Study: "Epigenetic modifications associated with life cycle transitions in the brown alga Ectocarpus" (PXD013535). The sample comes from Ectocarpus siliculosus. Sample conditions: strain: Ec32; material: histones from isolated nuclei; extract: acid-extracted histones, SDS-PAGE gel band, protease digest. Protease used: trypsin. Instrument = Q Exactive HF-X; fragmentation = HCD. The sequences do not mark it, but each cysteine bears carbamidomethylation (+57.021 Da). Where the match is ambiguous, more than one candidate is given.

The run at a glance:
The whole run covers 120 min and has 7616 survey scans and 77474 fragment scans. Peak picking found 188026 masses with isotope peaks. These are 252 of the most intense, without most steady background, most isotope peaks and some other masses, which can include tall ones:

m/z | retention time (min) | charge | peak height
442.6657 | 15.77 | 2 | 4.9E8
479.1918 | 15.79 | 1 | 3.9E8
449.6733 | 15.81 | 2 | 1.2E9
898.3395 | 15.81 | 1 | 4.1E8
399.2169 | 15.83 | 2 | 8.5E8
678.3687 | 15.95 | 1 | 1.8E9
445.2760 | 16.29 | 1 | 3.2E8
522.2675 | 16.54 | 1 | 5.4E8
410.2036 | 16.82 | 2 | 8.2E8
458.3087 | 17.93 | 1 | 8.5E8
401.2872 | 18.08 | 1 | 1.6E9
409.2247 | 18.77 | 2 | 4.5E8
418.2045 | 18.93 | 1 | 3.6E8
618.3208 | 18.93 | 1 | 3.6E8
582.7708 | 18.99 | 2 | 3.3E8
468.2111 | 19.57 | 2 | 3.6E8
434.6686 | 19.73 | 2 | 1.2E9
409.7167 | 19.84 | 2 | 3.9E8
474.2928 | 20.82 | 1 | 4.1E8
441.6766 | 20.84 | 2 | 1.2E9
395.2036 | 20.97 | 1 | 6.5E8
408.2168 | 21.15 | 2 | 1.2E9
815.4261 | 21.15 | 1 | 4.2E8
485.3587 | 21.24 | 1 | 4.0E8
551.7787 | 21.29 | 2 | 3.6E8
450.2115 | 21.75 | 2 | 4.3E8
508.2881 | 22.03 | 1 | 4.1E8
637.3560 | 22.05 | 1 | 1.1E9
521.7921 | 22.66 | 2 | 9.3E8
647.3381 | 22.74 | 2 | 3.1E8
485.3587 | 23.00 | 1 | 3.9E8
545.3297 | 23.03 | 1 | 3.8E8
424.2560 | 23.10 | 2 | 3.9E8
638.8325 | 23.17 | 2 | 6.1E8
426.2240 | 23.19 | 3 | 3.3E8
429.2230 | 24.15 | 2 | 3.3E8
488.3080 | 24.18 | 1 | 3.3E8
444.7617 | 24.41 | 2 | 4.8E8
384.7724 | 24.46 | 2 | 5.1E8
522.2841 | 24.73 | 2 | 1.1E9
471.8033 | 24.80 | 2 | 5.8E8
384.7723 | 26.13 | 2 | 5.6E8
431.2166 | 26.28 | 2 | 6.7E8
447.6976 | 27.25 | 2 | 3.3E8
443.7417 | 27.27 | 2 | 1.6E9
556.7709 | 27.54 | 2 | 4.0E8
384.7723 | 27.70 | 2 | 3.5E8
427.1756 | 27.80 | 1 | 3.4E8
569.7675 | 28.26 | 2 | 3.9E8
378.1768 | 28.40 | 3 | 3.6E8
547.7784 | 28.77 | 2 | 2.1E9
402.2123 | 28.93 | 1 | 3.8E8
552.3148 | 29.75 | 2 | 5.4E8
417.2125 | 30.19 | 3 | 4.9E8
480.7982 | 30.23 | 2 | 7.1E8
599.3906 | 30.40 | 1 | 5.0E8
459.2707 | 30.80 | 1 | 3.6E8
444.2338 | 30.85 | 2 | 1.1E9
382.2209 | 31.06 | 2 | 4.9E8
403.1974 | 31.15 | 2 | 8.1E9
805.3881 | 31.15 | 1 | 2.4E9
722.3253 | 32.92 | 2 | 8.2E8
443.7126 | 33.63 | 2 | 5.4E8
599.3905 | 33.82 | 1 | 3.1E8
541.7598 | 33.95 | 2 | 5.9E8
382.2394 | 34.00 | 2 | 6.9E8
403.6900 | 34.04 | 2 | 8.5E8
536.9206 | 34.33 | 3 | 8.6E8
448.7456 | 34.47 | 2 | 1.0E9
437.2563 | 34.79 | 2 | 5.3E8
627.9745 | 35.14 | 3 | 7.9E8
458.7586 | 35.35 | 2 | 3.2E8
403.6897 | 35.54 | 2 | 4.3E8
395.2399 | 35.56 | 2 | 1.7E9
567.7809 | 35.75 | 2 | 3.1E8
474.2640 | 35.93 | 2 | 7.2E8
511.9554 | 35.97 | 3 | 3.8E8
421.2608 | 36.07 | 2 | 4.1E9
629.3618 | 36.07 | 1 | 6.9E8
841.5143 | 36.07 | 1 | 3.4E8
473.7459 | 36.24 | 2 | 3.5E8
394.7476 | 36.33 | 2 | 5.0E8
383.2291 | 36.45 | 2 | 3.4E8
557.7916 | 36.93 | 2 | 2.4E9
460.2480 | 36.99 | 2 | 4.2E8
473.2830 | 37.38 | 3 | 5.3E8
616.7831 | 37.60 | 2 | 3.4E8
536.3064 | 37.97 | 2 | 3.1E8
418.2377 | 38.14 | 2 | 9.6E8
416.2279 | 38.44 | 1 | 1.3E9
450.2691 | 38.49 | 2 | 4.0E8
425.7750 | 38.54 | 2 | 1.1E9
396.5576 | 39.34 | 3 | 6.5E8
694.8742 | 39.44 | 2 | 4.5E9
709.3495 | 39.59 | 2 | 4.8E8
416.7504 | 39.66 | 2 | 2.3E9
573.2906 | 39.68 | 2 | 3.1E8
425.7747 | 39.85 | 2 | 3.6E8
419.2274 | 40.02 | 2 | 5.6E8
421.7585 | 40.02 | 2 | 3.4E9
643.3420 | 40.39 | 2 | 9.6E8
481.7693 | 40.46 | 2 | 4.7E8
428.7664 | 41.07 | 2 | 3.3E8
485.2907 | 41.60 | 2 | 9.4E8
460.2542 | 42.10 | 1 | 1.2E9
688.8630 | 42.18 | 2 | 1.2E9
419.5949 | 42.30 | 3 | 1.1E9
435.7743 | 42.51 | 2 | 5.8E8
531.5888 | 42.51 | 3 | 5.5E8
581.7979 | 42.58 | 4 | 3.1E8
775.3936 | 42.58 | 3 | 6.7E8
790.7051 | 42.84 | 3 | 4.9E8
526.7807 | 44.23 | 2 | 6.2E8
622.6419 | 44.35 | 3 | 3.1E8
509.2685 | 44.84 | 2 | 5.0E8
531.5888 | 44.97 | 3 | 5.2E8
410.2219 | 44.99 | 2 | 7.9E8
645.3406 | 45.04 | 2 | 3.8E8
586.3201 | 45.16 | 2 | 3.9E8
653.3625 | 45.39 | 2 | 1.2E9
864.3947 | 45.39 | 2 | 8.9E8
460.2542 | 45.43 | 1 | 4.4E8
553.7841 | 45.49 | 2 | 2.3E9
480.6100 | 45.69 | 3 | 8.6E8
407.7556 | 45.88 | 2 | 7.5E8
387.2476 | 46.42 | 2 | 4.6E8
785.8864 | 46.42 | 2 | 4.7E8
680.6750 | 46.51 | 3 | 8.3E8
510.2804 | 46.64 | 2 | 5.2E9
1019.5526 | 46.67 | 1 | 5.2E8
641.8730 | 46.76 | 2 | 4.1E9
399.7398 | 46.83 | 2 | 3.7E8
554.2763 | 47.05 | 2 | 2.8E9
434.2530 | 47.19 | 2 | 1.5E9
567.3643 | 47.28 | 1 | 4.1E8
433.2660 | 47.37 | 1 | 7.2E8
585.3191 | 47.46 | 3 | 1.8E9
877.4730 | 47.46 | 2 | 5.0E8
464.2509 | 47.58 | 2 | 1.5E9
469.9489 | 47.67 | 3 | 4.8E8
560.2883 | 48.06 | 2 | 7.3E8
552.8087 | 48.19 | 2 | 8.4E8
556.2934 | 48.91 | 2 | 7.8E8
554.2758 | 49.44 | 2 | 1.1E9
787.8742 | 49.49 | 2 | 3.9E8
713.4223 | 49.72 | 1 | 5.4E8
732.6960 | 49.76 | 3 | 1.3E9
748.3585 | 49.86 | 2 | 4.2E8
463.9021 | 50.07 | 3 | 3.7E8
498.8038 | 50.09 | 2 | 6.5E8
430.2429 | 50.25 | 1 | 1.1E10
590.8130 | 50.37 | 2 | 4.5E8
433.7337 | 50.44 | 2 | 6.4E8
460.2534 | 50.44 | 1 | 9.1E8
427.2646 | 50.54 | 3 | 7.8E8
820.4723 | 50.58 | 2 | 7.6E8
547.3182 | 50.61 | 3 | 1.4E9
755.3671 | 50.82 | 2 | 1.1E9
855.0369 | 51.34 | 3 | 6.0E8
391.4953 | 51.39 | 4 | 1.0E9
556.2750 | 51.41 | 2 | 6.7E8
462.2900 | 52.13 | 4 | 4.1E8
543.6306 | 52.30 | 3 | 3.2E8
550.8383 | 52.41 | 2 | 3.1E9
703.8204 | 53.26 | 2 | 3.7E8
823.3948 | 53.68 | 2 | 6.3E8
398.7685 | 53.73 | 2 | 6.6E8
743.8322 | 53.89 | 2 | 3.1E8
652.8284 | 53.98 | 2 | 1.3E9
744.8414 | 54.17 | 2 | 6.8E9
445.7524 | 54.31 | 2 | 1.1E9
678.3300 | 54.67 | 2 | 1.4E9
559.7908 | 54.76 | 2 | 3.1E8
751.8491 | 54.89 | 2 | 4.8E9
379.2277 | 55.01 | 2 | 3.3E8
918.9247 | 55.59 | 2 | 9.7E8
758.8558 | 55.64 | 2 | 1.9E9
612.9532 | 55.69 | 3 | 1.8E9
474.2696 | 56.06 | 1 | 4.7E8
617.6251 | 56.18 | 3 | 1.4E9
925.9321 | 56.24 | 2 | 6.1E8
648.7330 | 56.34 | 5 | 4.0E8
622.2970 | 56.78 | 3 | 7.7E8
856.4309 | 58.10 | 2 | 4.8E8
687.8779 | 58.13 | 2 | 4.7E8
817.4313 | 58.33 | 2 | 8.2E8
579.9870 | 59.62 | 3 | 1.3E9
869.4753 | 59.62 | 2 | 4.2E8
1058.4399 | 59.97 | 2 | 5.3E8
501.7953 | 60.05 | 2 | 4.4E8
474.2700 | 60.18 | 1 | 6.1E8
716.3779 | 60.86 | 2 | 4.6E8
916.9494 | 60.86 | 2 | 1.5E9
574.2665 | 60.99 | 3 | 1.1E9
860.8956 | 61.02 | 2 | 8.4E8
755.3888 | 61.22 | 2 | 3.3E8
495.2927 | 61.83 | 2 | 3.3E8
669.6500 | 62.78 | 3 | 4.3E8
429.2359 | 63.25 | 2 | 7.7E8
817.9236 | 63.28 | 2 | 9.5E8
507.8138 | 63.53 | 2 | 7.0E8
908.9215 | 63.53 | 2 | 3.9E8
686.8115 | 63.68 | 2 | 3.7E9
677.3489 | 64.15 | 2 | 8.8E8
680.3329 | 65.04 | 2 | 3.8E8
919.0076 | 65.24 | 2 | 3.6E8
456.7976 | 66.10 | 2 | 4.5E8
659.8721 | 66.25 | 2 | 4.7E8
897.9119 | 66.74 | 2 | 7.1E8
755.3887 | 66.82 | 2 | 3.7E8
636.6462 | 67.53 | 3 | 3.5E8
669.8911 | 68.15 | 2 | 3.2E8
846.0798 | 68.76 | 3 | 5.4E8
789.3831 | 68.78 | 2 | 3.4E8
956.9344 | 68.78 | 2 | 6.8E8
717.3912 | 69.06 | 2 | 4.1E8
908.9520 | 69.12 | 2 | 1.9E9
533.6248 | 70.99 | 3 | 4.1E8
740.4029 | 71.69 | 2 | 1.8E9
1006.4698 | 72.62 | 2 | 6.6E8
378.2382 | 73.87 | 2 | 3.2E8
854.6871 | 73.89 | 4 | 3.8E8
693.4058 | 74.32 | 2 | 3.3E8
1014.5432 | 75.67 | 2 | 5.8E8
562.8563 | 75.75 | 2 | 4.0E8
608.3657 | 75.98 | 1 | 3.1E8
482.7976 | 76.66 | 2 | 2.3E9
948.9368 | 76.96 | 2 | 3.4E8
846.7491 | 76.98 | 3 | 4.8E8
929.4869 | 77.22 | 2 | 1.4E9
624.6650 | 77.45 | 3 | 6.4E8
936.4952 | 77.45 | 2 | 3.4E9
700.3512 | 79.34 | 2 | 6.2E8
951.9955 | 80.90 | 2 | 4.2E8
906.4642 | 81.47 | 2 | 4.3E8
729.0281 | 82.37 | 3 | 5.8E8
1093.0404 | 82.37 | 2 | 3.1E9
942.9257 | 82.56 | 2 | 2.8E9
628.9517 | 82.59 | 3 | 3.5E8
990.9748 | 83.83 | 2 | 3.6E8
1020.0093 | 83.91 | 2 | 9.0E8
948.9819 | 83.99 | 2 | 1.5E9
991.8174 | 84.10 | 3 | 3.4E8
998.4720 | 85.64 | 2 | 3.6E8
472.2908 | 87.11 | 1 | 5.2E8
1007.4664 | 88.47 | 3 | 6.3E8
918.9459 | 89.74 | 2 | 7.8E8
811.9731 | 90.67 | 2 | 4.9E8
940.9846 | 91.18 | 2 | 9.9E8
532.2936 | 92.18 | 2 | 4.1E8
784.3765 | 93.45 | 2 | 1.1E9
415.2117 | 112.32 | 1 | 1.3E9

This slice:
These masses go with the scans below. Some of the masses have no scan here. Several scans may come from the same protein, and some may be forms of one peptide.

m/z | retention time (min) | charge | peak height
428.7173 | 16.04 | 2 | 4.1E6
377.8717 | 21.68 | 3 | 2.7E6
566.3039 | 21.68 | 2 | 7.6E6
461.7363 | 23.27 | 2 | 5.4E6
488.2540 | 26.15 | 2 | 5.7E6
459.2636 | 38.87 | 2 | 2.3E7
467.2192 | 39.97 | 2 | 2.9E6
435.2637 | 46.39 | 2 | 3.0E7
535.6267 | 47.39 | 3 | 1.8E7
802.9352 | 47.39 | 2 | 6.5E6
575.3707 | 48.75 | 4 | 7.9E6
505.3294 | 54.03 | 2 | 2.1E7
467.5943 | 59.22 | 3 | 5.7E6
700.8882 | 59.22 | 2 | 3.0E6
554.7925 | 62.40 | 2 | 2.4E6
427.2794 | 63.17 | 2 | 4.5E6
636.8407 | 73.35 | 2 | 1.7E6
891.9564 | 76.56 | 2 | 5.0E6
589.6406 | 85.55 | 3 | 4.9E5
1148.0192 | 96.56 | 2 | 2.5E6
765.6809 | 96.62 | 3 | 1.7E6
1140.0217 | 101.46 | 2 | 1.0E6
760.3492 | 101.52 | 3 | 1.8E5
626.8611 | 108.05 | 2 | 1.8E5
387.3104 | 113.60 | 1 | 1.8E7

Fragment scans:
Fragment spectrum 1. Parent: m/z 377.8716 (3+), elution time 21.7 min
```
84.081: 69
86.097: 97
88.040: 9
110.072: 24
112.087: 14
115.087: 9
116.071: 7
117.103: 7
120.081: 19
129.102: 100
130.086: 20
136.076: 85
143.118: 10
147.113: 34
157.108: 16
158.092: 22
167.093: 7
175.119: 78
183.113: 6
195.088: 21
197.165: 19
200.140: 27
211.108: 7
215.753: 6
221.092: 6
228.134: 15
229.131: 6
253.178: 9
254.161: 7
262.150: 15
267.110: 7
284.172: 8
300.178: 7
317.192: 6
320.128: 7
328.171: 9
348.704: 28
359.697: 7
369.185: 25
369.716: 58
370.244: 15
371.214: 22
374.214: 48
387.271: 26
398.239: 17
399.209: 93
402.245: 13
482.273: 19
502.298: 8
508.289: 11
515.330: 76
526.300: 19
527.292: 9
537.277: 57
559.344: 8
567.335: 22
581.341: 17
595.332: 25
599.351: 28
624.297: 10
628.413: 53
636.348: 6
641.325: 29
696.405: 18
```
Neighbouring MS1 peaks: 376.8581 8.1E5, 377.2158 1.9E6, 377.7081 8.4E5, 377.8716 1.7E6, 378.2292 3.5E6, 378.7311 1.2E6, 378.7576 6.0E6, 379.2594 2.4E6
Ranking:
1. RGNAPVYGAAR - 99%
Labelled peaks: 112.087 [immonium R-NH3], 136.076 [immonium Y], 157.108 [y1-H2O], 158.092 [y1-NH3], 175.119 [y1], 229.131 [y2-NH3], 300.178 [a3], 317.192 [y3], 328.171 [b3], 371.214 [a4], 374.214 [y4], 399.209 [b4], 537.277 [y5], 567.335 [a6], 595.332 [b6], 636.348 [y6]

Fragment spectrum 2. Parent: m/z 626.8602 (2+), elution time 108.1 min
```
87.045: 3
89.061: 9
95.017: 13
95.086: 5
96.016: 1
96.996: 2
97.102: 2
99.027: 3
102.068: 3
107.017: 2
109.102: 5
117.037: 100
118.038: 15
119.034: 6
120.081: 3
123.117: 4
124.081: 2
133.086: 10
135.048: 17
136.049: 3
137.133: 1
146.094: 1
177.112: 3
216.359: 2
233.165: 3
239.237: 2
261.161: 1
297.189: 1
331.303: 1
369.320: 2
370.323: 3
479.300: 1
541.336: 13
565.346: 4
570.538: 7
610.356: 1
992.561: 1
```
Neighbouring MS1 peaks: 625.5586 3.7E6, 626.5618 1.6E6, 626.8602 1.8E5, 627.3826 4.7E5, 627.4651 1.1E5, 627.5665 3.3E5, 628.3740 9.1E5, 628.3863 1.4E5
Ranking: unidentified

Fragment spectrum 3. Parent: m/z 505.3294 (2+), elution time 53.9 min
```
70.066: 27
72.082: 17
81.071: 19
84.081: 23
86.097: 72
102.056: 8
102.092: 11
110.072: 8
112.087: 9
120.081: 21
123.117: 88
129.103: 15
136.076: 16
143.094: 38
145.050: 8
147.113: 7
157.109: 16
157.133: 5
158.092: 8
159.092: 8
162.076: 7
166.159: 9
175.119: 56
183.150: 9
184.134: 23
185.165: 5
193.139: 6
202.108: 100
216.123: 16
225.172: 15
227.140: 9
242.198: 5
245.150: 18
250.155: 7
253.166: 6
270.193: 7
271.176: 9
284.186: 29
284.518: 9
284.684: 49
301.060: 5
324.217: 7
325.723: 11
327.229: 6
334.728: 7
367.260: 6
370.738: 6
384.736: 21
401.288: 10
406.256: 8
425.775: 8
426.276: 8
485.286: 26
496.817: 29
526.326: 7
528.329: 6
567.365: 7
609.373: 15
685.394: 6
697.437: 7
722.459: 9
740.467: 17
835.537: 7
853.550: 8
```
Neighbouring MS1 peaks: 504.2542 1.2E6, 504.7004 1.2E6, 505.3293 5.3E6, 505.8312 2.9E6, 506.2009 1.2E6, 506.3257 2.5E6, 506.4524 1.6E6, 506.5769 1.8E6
Ranking:
1. RLPLEILR - 99%
Labelled peaks: 70.066 [immonium P], 86.097 [immonium L/I], 102.056 [immonium E], 112.087 [immonium R-NH3], 157.109 [y1-H2O], 158.092 [y1-NH3], 175.119 [y1], 242.198 [a2], 253.166 [b2-NH3], 270.193 [b2], 271.176 [y2-NH3], 370.738 [y6(2+)], 401.288 [y3], 496.817 [precursor-NH3(2+)], 609.373 [b5], 722.459 [b6], 740.467 [y6], 835.537 [b7], 853.550 [y7]

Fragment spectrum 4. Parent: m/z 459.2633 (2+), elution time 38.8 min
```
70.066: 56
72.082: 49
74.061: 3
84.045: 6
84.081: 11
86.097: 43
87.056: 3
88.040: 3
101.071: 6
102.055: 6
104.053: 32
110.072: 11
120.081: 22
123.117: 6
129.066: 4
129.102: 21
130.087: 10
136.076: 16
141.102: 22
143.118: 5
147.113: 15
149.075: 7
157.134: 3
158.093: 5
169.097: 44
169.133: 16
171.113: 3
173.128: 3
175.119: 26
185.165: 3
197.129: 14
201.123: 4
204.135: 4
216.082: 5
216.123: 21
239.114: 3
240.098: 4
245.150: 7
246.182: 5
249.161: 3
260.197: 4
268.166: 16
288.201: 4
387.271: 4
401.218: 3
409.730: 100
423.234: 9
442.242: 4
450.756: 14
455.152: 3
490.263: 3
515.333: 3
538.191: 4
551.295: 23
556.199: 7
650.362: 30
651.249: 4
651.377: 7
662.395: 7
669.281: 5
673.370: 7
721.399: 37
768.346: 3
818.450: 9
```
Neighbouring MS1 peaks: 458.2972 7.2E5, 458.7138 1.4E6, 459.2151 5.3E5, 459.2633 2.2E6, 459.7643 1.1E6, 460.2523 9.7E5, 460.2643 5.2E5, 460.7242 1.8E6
Ranking:
1. VPAVQTFR - 99%
Labelled peaks: 70.066 [immonium P], 72.082 [immonium V], 74.061 [immonium T], 84.045 [immonium Q-NH3], 101.071 [immonium Q], 120.081 [immonium F], 141.102 [int PA-CO], 143.118 [int AV-CO], 158.093 [y1-NH3], 169.097 [int PA], 169.133 [a2], 171.113 [int AV], 175.119 [y1], 197.129 [b2], 268.166 [b3], 401.218 [y7-NH3(2+)], 409.730 [y7(2+)], 423.234 [y3], 551.295 [y4], 650.362 [y5], 721.399 [y6], 818.450 [y7]

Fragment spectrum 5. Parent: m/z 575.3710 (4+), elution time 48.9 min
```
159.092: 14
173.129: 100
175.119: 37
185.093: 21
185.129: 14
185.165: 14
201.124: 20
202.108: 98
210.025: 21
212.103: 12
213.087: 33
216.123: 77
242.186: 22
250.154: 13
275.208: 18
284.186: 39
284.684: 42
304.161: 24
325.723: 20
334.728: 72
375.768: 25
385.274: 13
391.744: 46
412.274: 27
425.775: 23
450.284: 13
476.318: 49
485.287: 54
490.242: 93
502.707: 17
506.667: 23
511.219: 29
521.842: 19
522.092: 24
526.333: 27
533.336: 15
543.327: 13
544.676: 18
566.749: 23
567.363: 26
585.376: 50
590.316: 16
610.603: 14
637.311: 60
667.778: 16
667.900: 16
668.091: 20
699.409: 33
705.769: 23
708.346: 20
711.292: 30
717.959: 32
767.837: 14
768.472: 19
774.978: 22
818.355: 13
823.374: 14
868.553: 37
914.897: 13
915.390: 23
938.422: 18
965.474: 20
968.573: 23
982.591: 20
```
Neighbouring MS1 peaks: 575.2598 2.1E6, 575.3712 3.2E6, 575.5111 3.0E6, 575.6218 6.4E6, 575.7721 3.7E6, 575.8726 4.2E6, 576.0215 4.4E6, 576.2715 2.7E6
Ranking: unknown

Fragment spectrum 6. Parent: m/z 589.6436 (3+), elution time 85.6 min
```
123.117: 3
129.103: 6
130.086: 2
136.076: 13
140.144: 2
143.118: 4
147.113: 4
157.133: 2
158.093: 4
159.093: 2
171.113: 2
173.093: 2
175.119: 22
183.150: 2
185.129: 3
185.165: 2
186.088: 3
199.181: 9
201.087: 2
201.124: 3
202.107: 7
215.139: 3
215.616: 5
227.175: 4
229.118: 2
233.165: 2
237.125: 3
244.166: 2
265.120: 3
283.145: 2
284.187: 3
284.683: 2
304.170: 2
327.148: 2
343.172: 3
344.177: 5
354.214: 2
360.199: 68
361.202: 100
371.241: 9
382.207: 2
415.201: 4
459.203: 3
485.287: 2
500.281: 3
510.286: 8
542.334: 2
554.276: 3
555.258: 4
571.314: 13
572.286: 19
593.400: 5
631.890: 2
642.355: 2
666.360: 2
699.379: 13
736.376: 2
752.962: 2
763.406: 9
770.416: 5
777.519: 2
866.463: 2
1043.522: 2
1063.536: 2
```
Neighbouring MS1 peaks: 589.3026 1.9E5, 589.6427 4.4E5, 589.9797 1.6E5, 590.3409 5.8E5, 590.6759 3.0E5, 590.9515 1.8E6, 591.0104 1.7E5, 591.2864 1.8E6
Ranking:
1. LILTYFDMAGAAEPVR - 99%
Labelled peaks: 136.076 [immonium Y], 158.093 [y1-NH3], 175.119 [y1], 199.181 [a2], 227.175 [b2], 354.214 [y3-NH3], 371.241 [y3], 500.281 [y4], 571.314 [y5], 642.355 [y6], 699.379 [y7], 770.416 [y8], 866.463 [b7]

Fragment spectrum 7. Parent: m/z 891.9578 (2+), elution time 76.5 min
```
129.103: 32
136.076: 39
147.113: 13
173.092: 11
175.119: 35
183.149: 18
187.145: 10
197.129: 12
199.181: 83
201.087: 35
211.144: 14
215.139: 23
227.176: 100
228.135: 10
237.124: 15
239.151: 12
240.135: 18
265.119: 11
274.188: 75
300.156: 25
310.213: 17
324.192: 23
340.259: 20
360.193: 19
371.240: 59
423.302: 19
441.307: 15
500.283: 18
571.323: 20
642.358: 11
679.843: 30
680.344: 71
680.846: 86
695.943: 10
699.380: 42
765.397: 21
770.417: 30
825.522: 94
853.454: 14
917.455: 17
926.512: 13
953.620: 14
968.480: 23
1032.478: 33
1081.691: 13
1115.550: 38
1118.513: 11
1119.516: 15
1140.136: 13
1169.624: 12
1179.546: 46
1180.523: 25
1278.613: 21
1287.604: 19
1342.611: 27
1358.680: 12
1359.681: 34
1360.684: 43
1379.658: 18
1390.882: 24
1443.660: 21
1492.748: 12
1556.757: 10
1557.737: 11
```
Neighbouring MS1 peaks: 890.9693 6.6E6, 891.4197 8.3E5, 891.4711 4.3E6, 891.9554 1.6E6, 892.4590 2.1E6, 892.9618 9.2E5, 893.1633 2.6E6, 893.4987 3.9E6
Compared with scan 6, the neutral mass is about 15.99 Da heavier. The peaks in common include that scan's b2, y1, y3, y4, y5, y6, y7 and y8.
Ranking:
1. LILTYFDM(+15.99)AGAAEPVR - 99%
Labelled peaks: 136.076 [immonium Y], 173.092 [int AE-CO], 175.119 [y1], 187.145 [int LT-CO], 197.129 [int PV], 199.181 [a2], 201.087 [int AE], 215.139 [int LT], 227.176 [b2], 237.124 [int TY-CO], 265.119 [int TY], 274.188 [y2], 340.259 [b3], 371.240 [y3], 441.307 [b4], 500.283 [y4], 571.323 [y5], 642.358 [y6], 699.380 [y7], 770.417 [y8], 853.454 [y9-CH4SO], 917.455 [y9], 968.480 [y10-CH4SO], 1032.478 [y10], 1115.550 [y11-CH4SO], 1179.546 [y11], 1278.613 [y12-CH4SO], 1342.611 [y12], 1379.658 [y13-CH4SO], 1443.660 [y13], 1492.748 [y14-CH4SO]

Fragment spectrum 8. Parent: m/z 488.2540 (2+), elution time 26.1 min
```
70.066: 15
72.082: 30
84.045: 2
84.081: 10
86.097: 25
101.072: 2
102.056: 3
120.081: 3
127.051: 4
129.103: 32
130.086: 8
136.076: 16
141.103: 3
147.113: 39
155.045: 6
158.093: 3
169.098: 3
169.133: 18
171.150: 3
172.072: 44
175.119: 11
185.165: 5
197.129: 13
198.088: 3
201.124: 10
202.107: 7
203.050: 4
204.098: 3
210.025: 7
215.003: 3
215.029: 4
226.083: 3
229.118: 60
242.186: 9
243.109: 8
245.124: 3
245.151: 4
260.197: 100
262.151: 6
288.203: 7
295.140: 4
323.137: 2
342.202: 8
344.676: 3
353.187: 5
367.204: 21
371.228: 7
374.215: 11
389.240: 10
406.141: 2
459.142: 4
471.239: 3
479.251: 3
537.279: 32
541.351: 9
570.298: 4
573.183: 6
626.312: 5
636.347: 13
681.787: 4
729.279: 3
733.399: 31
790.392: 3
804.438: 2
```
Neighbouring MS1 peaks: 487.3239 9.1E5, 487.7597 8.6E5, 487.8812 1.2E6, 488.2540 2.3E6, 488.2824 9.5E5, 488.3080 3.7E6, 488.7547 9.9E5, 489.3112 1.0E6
Against scan 1, this peptide measures about 156.10 Da lighter. Shared peaks include scan 1's y1, y4, y5 and y6. Moved by the same mass: scan 1's b3 to 172.072 (b2 here), b4 to 243.109 (b3 here).
Ranking:
1. GNAPVYGAAR - 99%
Labelled peaks: 70.066 [immonium P], 72.082 [immonium V], 136.076 [immonium Y], 155.045 [b2-NH3], 158.093 [y1-NH3], 172.072 [b2], 175.119 [y1], 226.083 [b3-NH3], 243.109 [b3], 323.137 [b4-NH3], 367.204 [y7(2+)], 374.215 [y4], 479.251 [precursor-H2O(2+)], 537.279 [y5], 636.347 [y6], 733.399 [y7], 804.438 [y8]

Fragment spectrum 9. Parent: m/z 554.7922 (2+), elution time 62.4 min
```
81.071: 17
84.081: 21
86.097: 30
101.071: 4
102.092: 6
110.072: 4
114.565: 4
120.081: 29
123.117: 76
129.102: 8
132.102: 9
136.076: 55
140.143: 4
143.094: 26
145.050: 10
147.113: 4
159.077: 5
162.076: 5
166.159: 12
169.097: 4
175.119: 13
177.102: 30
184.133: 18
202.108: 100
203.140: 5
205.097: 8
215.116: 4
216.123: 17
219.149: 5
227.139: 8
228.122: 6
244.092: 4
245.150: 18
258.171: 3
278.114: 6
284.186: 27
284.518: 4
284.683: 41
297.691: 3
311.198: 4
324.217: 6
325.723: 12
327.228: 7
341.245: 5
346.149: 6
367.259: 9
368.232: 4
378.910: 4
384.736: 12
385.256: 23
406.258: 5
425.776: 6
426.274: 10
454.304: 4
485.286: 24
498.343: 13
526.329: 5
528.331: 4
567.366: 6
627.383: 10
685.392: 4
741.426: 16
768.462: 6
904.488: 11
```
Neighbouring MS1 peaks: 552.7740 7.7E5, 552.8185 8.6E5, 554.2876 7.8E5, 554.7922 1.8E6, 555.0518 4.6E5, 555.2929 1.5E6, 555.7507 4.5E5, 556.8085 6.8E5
Ranking:
1. GFYNELPIR - 99%
Labelled peaks: 86.097 [immonium L/I], 120.081 [immonium F], 136.076 [immonium Y], 175.119 [y1], 177.102 [a2], 205.097 [b2], 368.232 [y3-NH3], 385.256 [y3], 498.343 [y4], 627.383 [y5], 741.426 [y6], 904.488 [y7]

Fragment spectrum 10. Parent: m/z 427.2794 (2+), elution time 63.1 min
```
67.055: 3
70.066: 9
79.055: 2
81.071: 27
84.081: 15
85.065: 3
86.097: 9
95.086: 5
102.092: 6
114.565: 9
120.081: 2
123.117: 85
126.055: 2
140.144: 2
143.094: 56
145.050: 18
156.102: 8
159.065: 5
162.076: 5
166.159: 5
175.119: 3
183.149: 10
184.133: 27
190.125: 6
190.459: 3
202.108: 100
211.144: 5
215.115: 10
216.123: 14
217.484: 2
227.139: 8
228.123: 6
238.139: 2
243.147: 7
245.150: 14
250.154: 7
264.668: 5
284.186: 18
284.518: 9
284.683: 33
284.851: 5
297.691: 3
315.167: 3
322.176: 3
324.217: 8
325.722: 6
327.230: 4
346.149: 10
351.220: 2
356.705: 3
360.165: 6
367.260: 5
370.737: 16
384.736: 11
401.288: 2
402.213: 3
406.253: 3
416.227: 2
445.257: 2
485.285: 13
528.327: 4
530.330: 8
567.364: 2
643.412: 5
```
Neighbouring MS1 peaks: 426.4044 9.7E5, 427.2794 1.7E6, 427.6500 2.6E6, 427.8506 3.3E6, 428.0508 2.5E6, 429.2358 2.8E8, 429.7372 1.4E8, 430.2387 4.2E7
Against scan 3, the neutral mass is about 156.10 Da lighter. Recurring here: scan 3's y1, y3 and y6(2+).
Ranking:
1. LPLEILR - 70%
2. another sequence or form - 30%
Labelled peaks: 70.066 [immonium P], 86.097 [immonium L/I], 175.119 [y1], 183.149 [a2], 211.144 [b2], 370.737 [y6(2+)], 401.288 [y3], 530.330 [y4], 643.412 [y5]

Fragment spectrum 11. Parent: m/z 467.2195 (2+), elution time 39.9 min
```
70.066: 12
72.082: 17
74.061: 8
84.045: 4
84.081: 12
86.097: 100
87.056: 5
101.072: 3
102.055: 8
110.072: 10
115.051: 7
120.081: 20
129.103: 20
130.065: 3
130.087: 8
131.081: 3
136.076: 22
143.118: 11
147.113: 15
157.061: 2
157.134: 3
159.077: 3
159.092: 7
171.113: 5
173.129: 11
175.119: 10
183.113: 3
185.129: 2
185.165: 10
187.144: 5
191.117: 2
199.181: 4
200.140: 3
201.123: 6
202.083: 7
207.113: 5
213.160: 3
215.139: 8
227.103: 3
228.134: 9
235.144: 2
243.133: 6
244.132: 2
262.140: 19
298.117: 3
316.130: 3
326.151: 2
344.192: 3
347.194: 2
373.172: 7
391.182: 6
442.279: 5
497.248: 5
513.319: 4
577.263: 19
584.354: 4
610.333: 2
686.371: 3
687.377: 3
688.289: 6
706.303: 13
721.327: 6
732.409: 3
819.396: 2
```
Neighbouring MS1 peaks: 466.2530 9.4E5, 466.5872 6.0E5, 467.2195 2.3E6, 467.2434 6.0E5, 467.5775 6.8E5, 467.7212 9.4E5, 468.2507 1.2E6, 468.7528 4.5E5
Ranking:
1. GGLEWEDK - 99%
Labelled peaks: 84.045 [immonium E-H2O], 84.081 [immonium K-NH3], 86.097 [immonium L/I], 87.056 [a2], 102.055 [immonium E], 115.051 [b2], 129.103 [y1-H2O], 130.087 [y1-NH3], 143.118 [int GL-CO], 147.113 [y1], 159.092 [immonium W], 171.113 [int GL], 200.140 [a3], 215.139 [int LE-CO], 228.134 [b3], 243.133 [int LE], 244.132 [y2-H2O], 262.140 [y2], 298.117 [int EW-H2O], 316.130 [int EW], 373.172 [y3-H2O], 391.182 [y3], 577.263 [y4], 688.289 [y5-H2O], 706.303 [y5], 819.396 [y6]

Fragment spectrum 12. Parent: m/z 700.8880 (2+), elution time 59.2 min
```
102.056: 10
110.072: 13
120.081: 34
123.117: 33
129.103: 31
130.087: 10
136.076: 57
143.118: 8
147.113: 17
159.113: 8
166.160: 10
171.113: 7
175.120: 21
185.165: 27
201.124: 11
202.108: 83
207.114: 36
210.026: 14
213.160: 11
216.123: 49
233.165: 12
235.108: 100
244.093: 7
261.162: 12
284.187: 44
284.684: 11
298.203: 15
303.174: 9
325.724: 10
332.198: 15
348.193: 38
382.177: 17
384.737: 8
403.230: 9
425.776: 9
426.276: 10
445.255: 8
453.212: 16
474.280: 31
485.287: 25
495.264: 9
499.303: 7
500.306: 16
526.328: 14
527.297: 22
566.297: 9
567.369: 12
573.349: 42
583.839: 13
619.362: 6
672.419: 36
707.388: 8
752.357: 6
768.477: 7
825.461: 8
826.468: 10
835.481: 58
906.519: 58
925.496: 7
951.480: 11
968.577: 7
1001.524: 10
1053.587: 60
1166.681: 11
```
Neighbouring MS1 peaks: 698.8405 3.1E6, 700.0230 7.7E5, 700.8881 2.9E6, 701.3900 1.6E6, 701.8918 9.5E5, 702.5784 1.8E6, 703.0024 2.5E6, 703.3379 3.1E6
Ranking:
1. YAIFAYVVGNRK - 99%
Labelled peaks: 120.081 [immonium F], 129.103 [y1-H2O], 130.087 [y1-NH3], 136.076 [immonium Y], 147.113 [y1], 207.114 [a2], 233.165 [int IF-CO], 235.108 [b2], 261.162 [int IF], 332.198 [int AIF], 348.193 [b3], 382.177 [int FAY], 474.280 [y4], 495.264 [b4], 527.297 [y9(2+)], 566.297 [b5], 573.349 [y5], 583.839 [y10(2+)], 619.362 [y11(2+)], 672.419 [y6], 835.481 [y7], 906.519 [y8], 1053.587 [y9], 1166.681 [y10]

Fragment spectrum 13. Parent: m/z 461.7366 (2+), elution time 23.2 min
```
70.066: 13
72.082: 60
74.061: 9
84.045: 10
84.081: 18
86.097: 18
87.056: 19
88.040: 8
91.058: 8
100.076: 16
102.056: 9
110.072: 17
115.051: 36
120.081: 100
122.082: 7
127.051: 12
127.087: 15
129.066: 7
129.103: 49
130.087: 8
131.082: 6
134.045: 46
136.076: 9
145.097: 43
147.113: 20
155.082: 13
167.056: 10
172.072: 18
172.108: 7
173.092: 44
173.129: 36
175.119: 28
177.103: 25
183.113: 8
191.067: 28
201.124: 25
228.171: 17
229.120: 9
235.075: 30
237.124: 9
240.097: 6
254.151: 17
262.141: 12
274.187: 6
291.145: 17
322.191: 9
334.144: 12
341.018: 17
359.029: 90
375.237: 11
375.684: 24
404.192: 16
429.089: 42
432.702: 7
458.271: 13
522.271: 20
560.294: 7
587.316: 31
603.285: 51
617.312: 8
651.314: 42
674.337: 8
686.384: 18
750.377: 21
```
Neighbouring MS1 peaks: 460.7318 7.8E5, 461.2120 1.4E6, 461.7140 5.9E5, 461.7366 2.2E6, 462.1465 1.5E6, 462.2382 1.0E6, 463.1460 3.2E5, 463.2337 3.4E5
Ranking:
1. ATVEM(+15.99)TVR - 99%
Labelled peaks: 72.082 [immonium V], 74.061 [immonium T], 84.045 [immonium E-H2O], 102.056 [immonium E], 145.097 [a2], 155.082 [b2-H2O], 173.092 [b2], 175.119 [y1], 254.151 [b3-H2O], 274.187 [y2], 375.237 [y3], 458.271 [y4-CH4SO], 522.271 [y4], 587.316 [y5-CH4SO], 651.314 [y5], 686.384 [y6-CH4SO], 750.377 [y6]

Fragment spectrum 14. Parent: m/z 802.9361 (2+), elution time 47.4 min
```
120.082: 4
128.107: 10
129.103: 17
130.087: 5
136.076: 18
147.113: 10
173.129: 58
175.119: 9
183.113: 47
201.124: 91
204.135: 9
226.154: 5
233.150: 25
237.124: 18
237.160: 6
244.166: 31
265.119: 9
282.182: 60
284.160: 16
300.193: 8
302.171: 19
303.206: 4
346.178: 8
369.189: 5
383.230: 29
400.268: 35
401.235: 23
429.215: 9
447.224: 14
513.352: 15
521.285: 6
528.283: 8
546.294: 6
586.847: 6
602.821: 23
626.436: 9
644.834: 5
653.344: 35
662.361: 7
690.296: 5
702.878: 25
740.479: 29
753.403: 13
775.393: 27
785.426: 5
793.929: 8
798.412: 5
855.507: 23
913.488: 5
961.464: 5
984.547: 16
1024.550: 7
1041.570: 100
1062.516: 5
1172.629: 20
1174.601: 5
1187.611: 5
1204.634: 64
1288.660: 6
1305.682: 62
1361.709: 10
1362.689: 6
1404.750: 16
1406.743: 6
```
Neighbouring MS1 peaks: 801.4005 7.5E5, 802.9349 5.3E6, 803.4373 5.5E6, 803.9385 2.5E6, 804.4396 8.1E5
Ranking:
1. VTVTYGEDNLIRPK - 99%
Labelled peaks: 129.103 [y1-H2O], 130.087 [y1-NH3], 136.076 [immonium Y], 147.113 [y1], 173.129 [a2], 183.113 [b2-H2O], 201.124 [b2], 226.154 [y2-H2O], 237.124 [int TY-CO], 244.166 [y2], 265.119 [int TY], 282.182 [b3-H2O], 284.160 [int TVT-H2O], 300.193 [b3], 302.171 [int TVT], 383.230 [b4-H2O], 400.268 [y3], 513.352 [y4], 521.285 [y9(2+)], 546.294 [b5-H2O], 602.821 [y10(2+)], 626.436 [y5], 644.834 [y11-NH3(2+)], 653.344 [y11(2+)], 702.878 [y12(2+)], 740.479 [y6], 753.403 [y13(2+)], 793.929 [precursor-H2O(2+)], 855.507 [y7], 984.547 [y8], 1024.550 [y9-NH3], 1041.570 [y9], 1204.634 [y10], 1288.660 [y11-NH3], 1305.682 [y11], 1361.709 [b12], 1404.750 [y12]

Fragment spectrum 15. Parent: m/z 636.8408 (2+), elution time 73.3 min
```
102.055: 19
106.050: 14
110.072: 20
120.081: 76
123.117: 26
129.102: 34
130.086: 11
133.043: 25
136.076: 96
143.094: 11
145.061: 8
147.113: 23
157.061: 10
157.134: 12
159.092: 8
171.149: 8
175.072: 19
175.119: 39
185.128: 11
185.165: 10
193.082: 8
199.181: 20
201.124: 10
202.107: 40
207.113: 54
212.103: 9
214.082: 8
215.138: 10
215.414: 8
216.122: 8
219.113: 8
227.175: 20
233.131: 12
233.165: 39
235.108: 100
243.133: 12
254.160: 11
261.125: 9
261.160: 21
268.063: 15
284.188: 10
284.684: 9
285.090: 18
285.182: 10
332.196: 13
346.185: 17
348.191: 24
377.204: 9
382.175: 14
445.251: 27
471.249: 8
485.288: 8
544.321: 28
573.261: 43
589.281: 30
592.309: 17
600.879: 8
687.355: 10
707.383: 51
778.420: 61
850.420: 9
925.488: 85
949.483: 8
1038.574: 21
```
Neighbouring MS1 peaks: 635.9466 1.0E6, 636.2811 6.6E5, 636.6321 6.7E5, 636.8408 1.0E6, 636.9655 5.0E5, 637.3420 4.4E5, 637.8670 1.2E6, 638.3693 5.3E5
Relative to scan 12, this peptide measures about 128.09 Da lighter. The peaks in common include scan 12's b2 and b3. Moved by the same mass: that scan's y4 to 346.185 (y3 here), y5 to 445.251 (y4 here), y6 to 544.321 (y5 here), y7 to 707.383 (y6 here), y8 to 778.420 (y7 here).
Ranking:
1. YAIFAYVVGNR - 99%
Labelled peaks: 120.081 [immonium F], 136.076 [immonium Y], 157.134 [int AI-CO], 175.119 [y1], 185.128 [int AI], 207.113 [a2], 219.113 [int FA], 233.165 [int IF-CO], 235.108 [b2], 261.160 [int IF], 332.196 [int AIF], 346.185 [y3], 348.191 [b3], 382.175 [int FAY], 445.251 [y4], 544.321 [y5], 707.383 [y6], 778.420 [y7], 925.488 [y8], 1038.574 [y9]

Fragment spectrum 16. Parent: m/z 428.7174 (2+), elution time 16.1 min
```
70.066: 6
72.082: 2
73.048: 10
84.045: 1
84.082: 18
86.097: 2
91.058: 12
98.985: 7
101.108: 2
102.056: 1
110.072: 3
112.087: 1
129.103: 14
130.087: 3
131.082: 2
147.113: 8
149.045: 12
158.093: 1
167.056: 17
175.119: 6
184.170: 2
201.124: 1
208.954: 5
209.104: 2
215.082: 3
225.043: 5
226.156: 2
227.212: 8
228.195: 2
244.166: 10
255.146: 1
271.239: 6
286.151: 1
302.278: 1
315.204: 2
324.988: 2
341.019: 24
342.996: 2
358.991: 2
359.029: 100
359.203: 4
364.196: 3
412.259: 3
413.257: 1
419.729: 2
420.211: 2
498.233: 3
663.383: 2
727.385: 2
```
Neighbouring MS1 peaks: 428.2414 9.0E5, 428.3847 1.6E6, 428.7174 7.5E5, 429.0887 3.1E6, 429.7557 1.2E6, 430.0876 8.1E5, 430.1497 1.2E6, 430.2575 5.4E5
Ranking:
1. REPDSPR - 90%
Labelled peaks: 70.066 [immonium P], 84.045 [immonium E-H2O], 102.056 [immonium E], 112.087 [immonium R-NH3], 158.093 [y1-NH3], 175.119 [y1], 255.146 [y2-NH3], 286.151 [b2], 359.203 [y3], 420.211 [precursor-NH3(2+)], 498.233 [b4]

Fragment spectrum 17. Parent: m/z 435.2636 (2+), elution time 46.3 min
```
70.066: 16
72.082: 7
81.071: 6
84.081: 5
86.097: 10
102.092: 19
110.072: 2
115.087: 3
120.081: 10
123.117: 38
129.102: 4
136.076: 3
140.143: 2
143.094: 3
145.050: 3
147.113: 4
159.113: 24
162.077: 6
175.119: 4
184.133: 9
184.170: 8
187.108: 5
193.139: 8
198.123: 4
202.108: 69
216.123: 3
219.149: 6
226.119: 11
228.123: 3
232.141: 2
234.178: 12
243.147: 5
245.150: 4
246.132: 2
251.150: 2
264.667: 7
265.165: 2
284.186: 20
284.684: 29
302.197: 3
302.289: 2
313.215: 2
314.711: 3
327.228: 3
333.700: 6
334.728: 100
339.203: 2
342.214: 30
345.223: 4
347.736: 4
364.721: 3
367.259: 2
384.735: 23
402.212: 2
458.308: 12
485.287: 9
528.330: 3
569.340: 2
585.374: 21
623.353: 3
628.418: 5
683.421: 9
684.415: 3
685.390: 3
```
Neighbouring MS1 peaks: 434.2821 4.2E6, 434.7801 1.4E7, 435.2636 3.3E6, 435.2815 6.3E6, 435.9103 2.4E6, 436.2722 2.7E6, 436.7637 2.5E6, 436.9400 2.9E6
Ranking:
1. SVPQLLGR - 70%
2. another sequence or form - 30%
Labelled peaks: 70.066 [immonium P], 72.082 [immonium V], 86.097 [immonium L/I], 159.113 [a2], 175.119 [y1], 187.108 [b2], 232.141 [y2], 333.700 [y6-NH3(2+)], 339.203 [int PQL], 342.214 [y6(2+)], 345.223 [y3], 458.308 [y4], 569.340 [y5-NH3], 683.421 [y6]

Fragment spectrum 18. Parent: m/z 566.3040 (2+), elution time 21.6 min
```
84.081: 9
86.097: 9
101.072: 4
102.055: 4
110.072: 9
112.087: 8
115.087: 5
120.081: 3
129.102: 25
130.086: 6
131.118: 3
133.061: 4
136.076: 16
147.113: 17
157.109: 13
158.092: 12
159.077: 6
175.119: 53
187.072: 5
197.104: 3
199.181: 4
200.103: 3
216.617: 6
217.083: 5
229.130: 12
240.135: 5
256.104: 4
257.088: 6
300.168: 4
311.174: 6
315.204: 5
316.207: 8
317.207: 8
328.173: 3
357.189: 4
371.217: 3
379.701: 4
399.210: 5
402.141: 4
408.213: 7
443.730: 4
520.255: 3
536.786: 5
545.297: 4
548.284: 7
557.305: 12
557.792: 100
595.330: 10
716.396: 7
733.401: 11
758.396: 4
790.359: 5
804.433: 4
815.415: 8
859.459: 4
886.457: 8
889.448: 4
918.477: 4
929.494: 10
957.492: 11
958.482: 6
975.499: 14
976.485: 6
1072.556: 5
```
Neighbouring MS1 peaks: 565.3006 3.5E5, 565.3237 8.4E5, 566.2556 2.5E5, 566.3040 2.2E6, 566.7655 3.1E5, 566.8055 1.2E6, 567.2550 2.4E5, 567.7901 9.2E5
Same neutral mass as scan 1, in a different charge state and at about the same time. Recurring here: that scan's b3, b4, b6 and y1.
Ranking:
1. RGNAPVYGAAR - 99%
Labelled peaks: 112.087 [immonium R-NH3], 136.076 [immonium Y], 157.109 [y1-H2O], 158.092 [y1-NH3], 175.119 [y1], 197.104 [b2-NH3], 200.103 [int GAA], 229.130 [y2-NH3], 300.168 [y3-NH3], 328.173 [b3], 357.189 [y4-NH3], 371.217 [a4], 379.701 [b7(2+)], 399.210 [b4], 408.213 [b8(2+)], 443.730 [b9(2+)], 520.255 [y5-NH3], 557.305 [precursor-H2O(2+)], 557.792 [precursor-NH3(2+)], 595.330 [b6], 733.401 [y7], 758.396 [b7], 804.433 [y8], 815.415 [b8], 886.457 [b9], 918.477 [y9], 929.494 [a10], 957.492 [b10], 958.482 [y10-NH3], 975.499 [y10]

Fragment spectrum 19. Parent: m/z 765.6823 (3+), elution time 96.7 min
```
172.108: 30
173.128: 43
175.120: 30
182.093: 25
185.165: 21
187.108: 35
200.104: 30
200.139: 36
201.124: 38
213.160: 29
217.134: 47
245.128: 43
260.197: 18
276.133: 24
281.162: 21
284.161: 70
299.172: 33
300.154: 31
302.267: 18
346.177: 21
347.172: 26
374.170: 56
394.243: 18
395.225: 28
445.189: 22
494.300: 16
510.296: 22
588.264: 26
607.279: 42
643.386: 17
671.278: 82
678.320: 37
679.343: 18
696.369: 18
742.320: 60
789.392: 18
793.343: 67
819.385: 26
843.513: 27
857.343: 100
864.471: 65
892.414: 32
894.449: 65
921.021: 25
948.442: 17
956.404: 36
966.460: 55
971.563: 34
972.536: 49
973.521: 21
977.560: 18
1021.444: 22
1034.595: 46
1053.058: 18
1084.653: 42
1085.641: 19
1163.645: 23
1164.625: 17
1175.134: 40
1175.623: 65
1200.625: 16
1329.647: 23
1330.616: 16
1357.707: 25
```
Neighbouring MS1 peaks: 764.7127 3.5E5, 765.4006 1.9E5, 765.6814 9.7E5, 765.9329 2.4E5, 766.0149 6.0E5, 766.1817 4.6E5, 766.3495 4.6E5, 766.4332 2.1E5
Ranking:
1. IGELFDSGFPFEVDAGEM(+15.99)YR - 90%
Labelled peaks: 175.120 [y1], 300.154 [b3], 374.170 [int PFE], 395.225 [b4-H2O], 588.264 [int PFEVD], 607.279 [y5-CH4SO], 671.278 [y5], 678.320 [y6-CH4SO], 742.320 [y6], 793.343 [y7-CH4SO], 819.385 [b8], 857.343 [y7], 892.414 [y8-CH4SO], 948.442 [b9-H2O], 956.404 [y8], 966.460 [b9]
Likely also present: AGFAVLQSLANGLLR (2+), giving 276.133 [b3], 347.172 [b4], 643.386 [y6], 971.563 [y9]

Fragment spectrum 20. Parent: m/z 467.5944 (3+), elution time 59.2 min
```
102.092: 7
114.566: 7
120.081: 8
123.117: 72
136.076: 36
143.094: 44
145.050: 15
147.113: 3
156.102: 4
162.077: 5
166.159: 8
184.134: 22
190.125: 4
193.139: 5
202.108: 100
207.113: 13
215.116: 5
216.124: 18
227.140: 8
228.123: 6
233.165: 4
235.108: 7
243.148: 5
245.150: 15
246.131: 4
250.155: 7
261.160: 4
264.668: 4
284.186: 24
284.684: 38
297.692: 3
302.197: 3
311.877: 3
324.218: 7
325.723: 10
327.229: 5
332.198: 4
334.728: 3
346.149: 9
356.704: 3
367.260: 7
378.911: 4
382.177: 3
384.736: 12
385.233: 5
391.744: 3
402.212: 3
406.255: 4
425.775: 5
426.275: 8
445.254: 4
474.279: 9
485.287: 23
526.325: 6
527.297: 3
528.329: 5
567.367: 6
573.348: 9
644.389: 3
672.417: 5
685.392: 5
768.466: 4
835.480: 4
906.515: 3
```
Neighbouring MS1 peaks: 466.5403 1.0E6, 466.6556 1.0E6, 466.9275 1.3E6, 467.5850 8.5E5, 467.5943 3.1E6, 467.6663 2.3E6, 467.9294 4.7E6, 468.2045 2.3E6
The same neutral mass as scan 12, in a different charge state and at about the same time. The peaks in common include that scan's b2, y1, y4, y5, y6, y7, y8 and y9(2+).
Ranking:
1. YAIFAYVVGNRK - 99%
Labelled peaks: 120.081 [immonium F], 136.076 [immonium Y], 147.113 [y1], 207.113 [a2], 235.108 [b2], 474.279 [y4], 527.297 [y9(2+)], 573.348 [y5], 672.417 [y6], 835.480 [y7], 906.515 [y8]

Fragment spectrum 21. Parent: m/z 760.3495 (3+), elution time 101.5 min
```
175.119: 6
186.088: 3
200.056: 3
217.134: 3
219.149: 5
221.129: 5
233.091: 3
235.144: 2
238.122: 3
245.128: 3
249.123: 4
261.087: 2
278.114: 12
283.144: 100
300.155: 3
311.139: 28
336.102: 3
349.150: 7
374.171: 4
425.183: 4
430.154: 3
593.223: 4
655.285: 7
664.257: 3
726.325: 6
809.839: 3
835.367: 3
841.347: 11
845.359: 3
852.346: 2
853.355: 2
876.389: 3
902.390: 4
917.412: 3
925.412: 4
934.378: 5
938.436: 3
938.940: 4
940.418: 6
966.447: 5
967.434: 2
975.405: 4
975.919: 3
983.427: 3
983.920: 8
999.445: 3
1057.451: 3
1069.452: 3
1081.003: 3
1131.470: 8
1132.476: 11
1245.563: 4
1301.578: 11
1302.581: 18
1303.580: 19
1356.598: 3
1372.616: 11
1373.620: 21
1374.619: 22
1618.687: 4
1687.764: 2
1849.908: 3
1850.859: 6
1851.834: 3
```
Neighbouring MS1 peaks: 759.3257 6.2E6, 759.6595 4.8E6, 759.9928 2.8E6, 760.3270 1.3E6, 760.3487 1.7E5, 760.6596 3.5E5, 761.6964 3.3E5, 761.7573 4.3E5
Relative to scan 19, this peptide measures about 16.00 Da lighter. The peaks in common include that scan's b3, b9 and y1. Moved by the same mass: scan 19's y5 to 655.285, y6 to 726.325, y7 to 841.347, y8 to 940.418.
Ranking:
1. IGELFDSGFPFEVDAGEMYR - 90%
Labelled peaks: 175.119 [y1], 300.155 [b3], 655.285 [y5], 726.325 [y6], 841.347 [y7], 940.418 [y8], 966.447 [b9], 1069.452 [y9]

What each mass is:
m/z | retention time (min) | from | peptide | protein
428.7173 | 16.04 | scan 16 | REPDSPR | peptidylprolyl isomerase (D8LI28)
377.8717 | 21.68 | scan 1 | RGNAPVYGAAR | peptidylprolyl isomerase (D8LI28)
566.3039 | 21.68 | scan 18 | RGNAPVYGAAR | peptidylprolyl isomerase (D8LI28)
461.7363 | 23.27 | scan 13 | ATVEM(+15.99)TVR | peptidylprolyl isomerase (D8LI28)
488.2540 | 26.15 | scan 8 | GNAPVYGAAR | peptidylprolyl isomerase (D8LI28)
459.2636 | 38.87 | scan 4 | VPAVQTFR | peptidylprolyl isomerase (D8LI28)
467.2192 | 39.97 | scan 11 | GGLEWEDK | GST
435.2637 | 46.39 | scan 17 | SVPQLLGR (uncertain) | peptidylprolyl isomerase (D8LI28), if the peptide is right
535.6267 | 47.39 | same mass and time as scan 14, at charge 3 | VTVTYGEDNLIRPK | peptidylprolyl isomerase (D8LI28)
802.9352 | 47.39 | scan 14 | VTVTYGEDNLIRPK | peptidylprolyl isomerase (D8LI28)
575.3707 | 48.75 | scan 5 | not assigned | -
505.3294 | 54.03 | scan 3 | RLPLEILR | peptidylprolyl isomerase (D8LI28)
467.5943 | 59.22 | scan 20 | YAIFAYVVGNRK | peptidylprolyl isomerase (D8LI28)
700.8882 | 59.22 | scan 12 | YAIFAYVVGNRK | peptidylprolyl isomerase (D8LI28)
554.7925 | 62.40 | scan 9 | GFYNELPIR | peptidylprolyl isomerase (D8LI28)
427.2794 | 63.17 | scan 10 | LPLEILR (uncertain) | peptidylprolyl isomerase (D8LI28), if the peptide is right
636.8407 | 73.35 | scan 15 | YAIFAYVVGNR | peptidylprolyl isomerase (D8LI28)
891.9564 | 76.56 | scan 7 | LILTYFDM(+15.99)AGAAEPVR | GST
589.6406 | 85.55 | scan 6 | LILTYFDMAGAAEPVR | GST
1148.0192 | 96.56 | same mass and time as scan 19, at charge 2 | IGELFDSGFPFEVDAGEM(+15.99)YR | peptidylprolyl isomerase (D8LI28)
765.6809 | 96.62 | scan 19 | IGELFDSGFPFEVDAGEM(+15.99)YR | peptidylprolyl isomerase (D8LI28)
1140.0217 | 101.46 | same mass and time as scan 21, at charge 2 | IGELFDSGFPFEVDAGEMYR | peptidylprolyl isomerase (D8LI28)
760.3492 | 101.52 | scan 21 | IGELFDSGFPFEVDAGEMYR | peptidylprolyl isomerase (D8LI28)
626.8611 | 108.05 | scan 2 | not assigned | -
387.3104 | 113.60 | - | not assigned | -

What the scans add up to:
- Scans 1, 3, 4, 8, 9, 12, 13, 14, 15, 16, 18, 19, 20 and 21: 11 peptides of peptidylprolyl isomerase (Esi_0201_0031, D8LI28). These scans cover residues 182-201, 210-224, 256-264, 304-311, 315-325, 333-340, 387-398 and 412-425 of its 443 residues. Scans 10 and 17 may belong here too.
- Scans 6, 7 and 11: 2 peptides of Glutathione S-transferase (GST, D8LM54). These scans cover residues 5-20 and 26-33 of its 66 residues.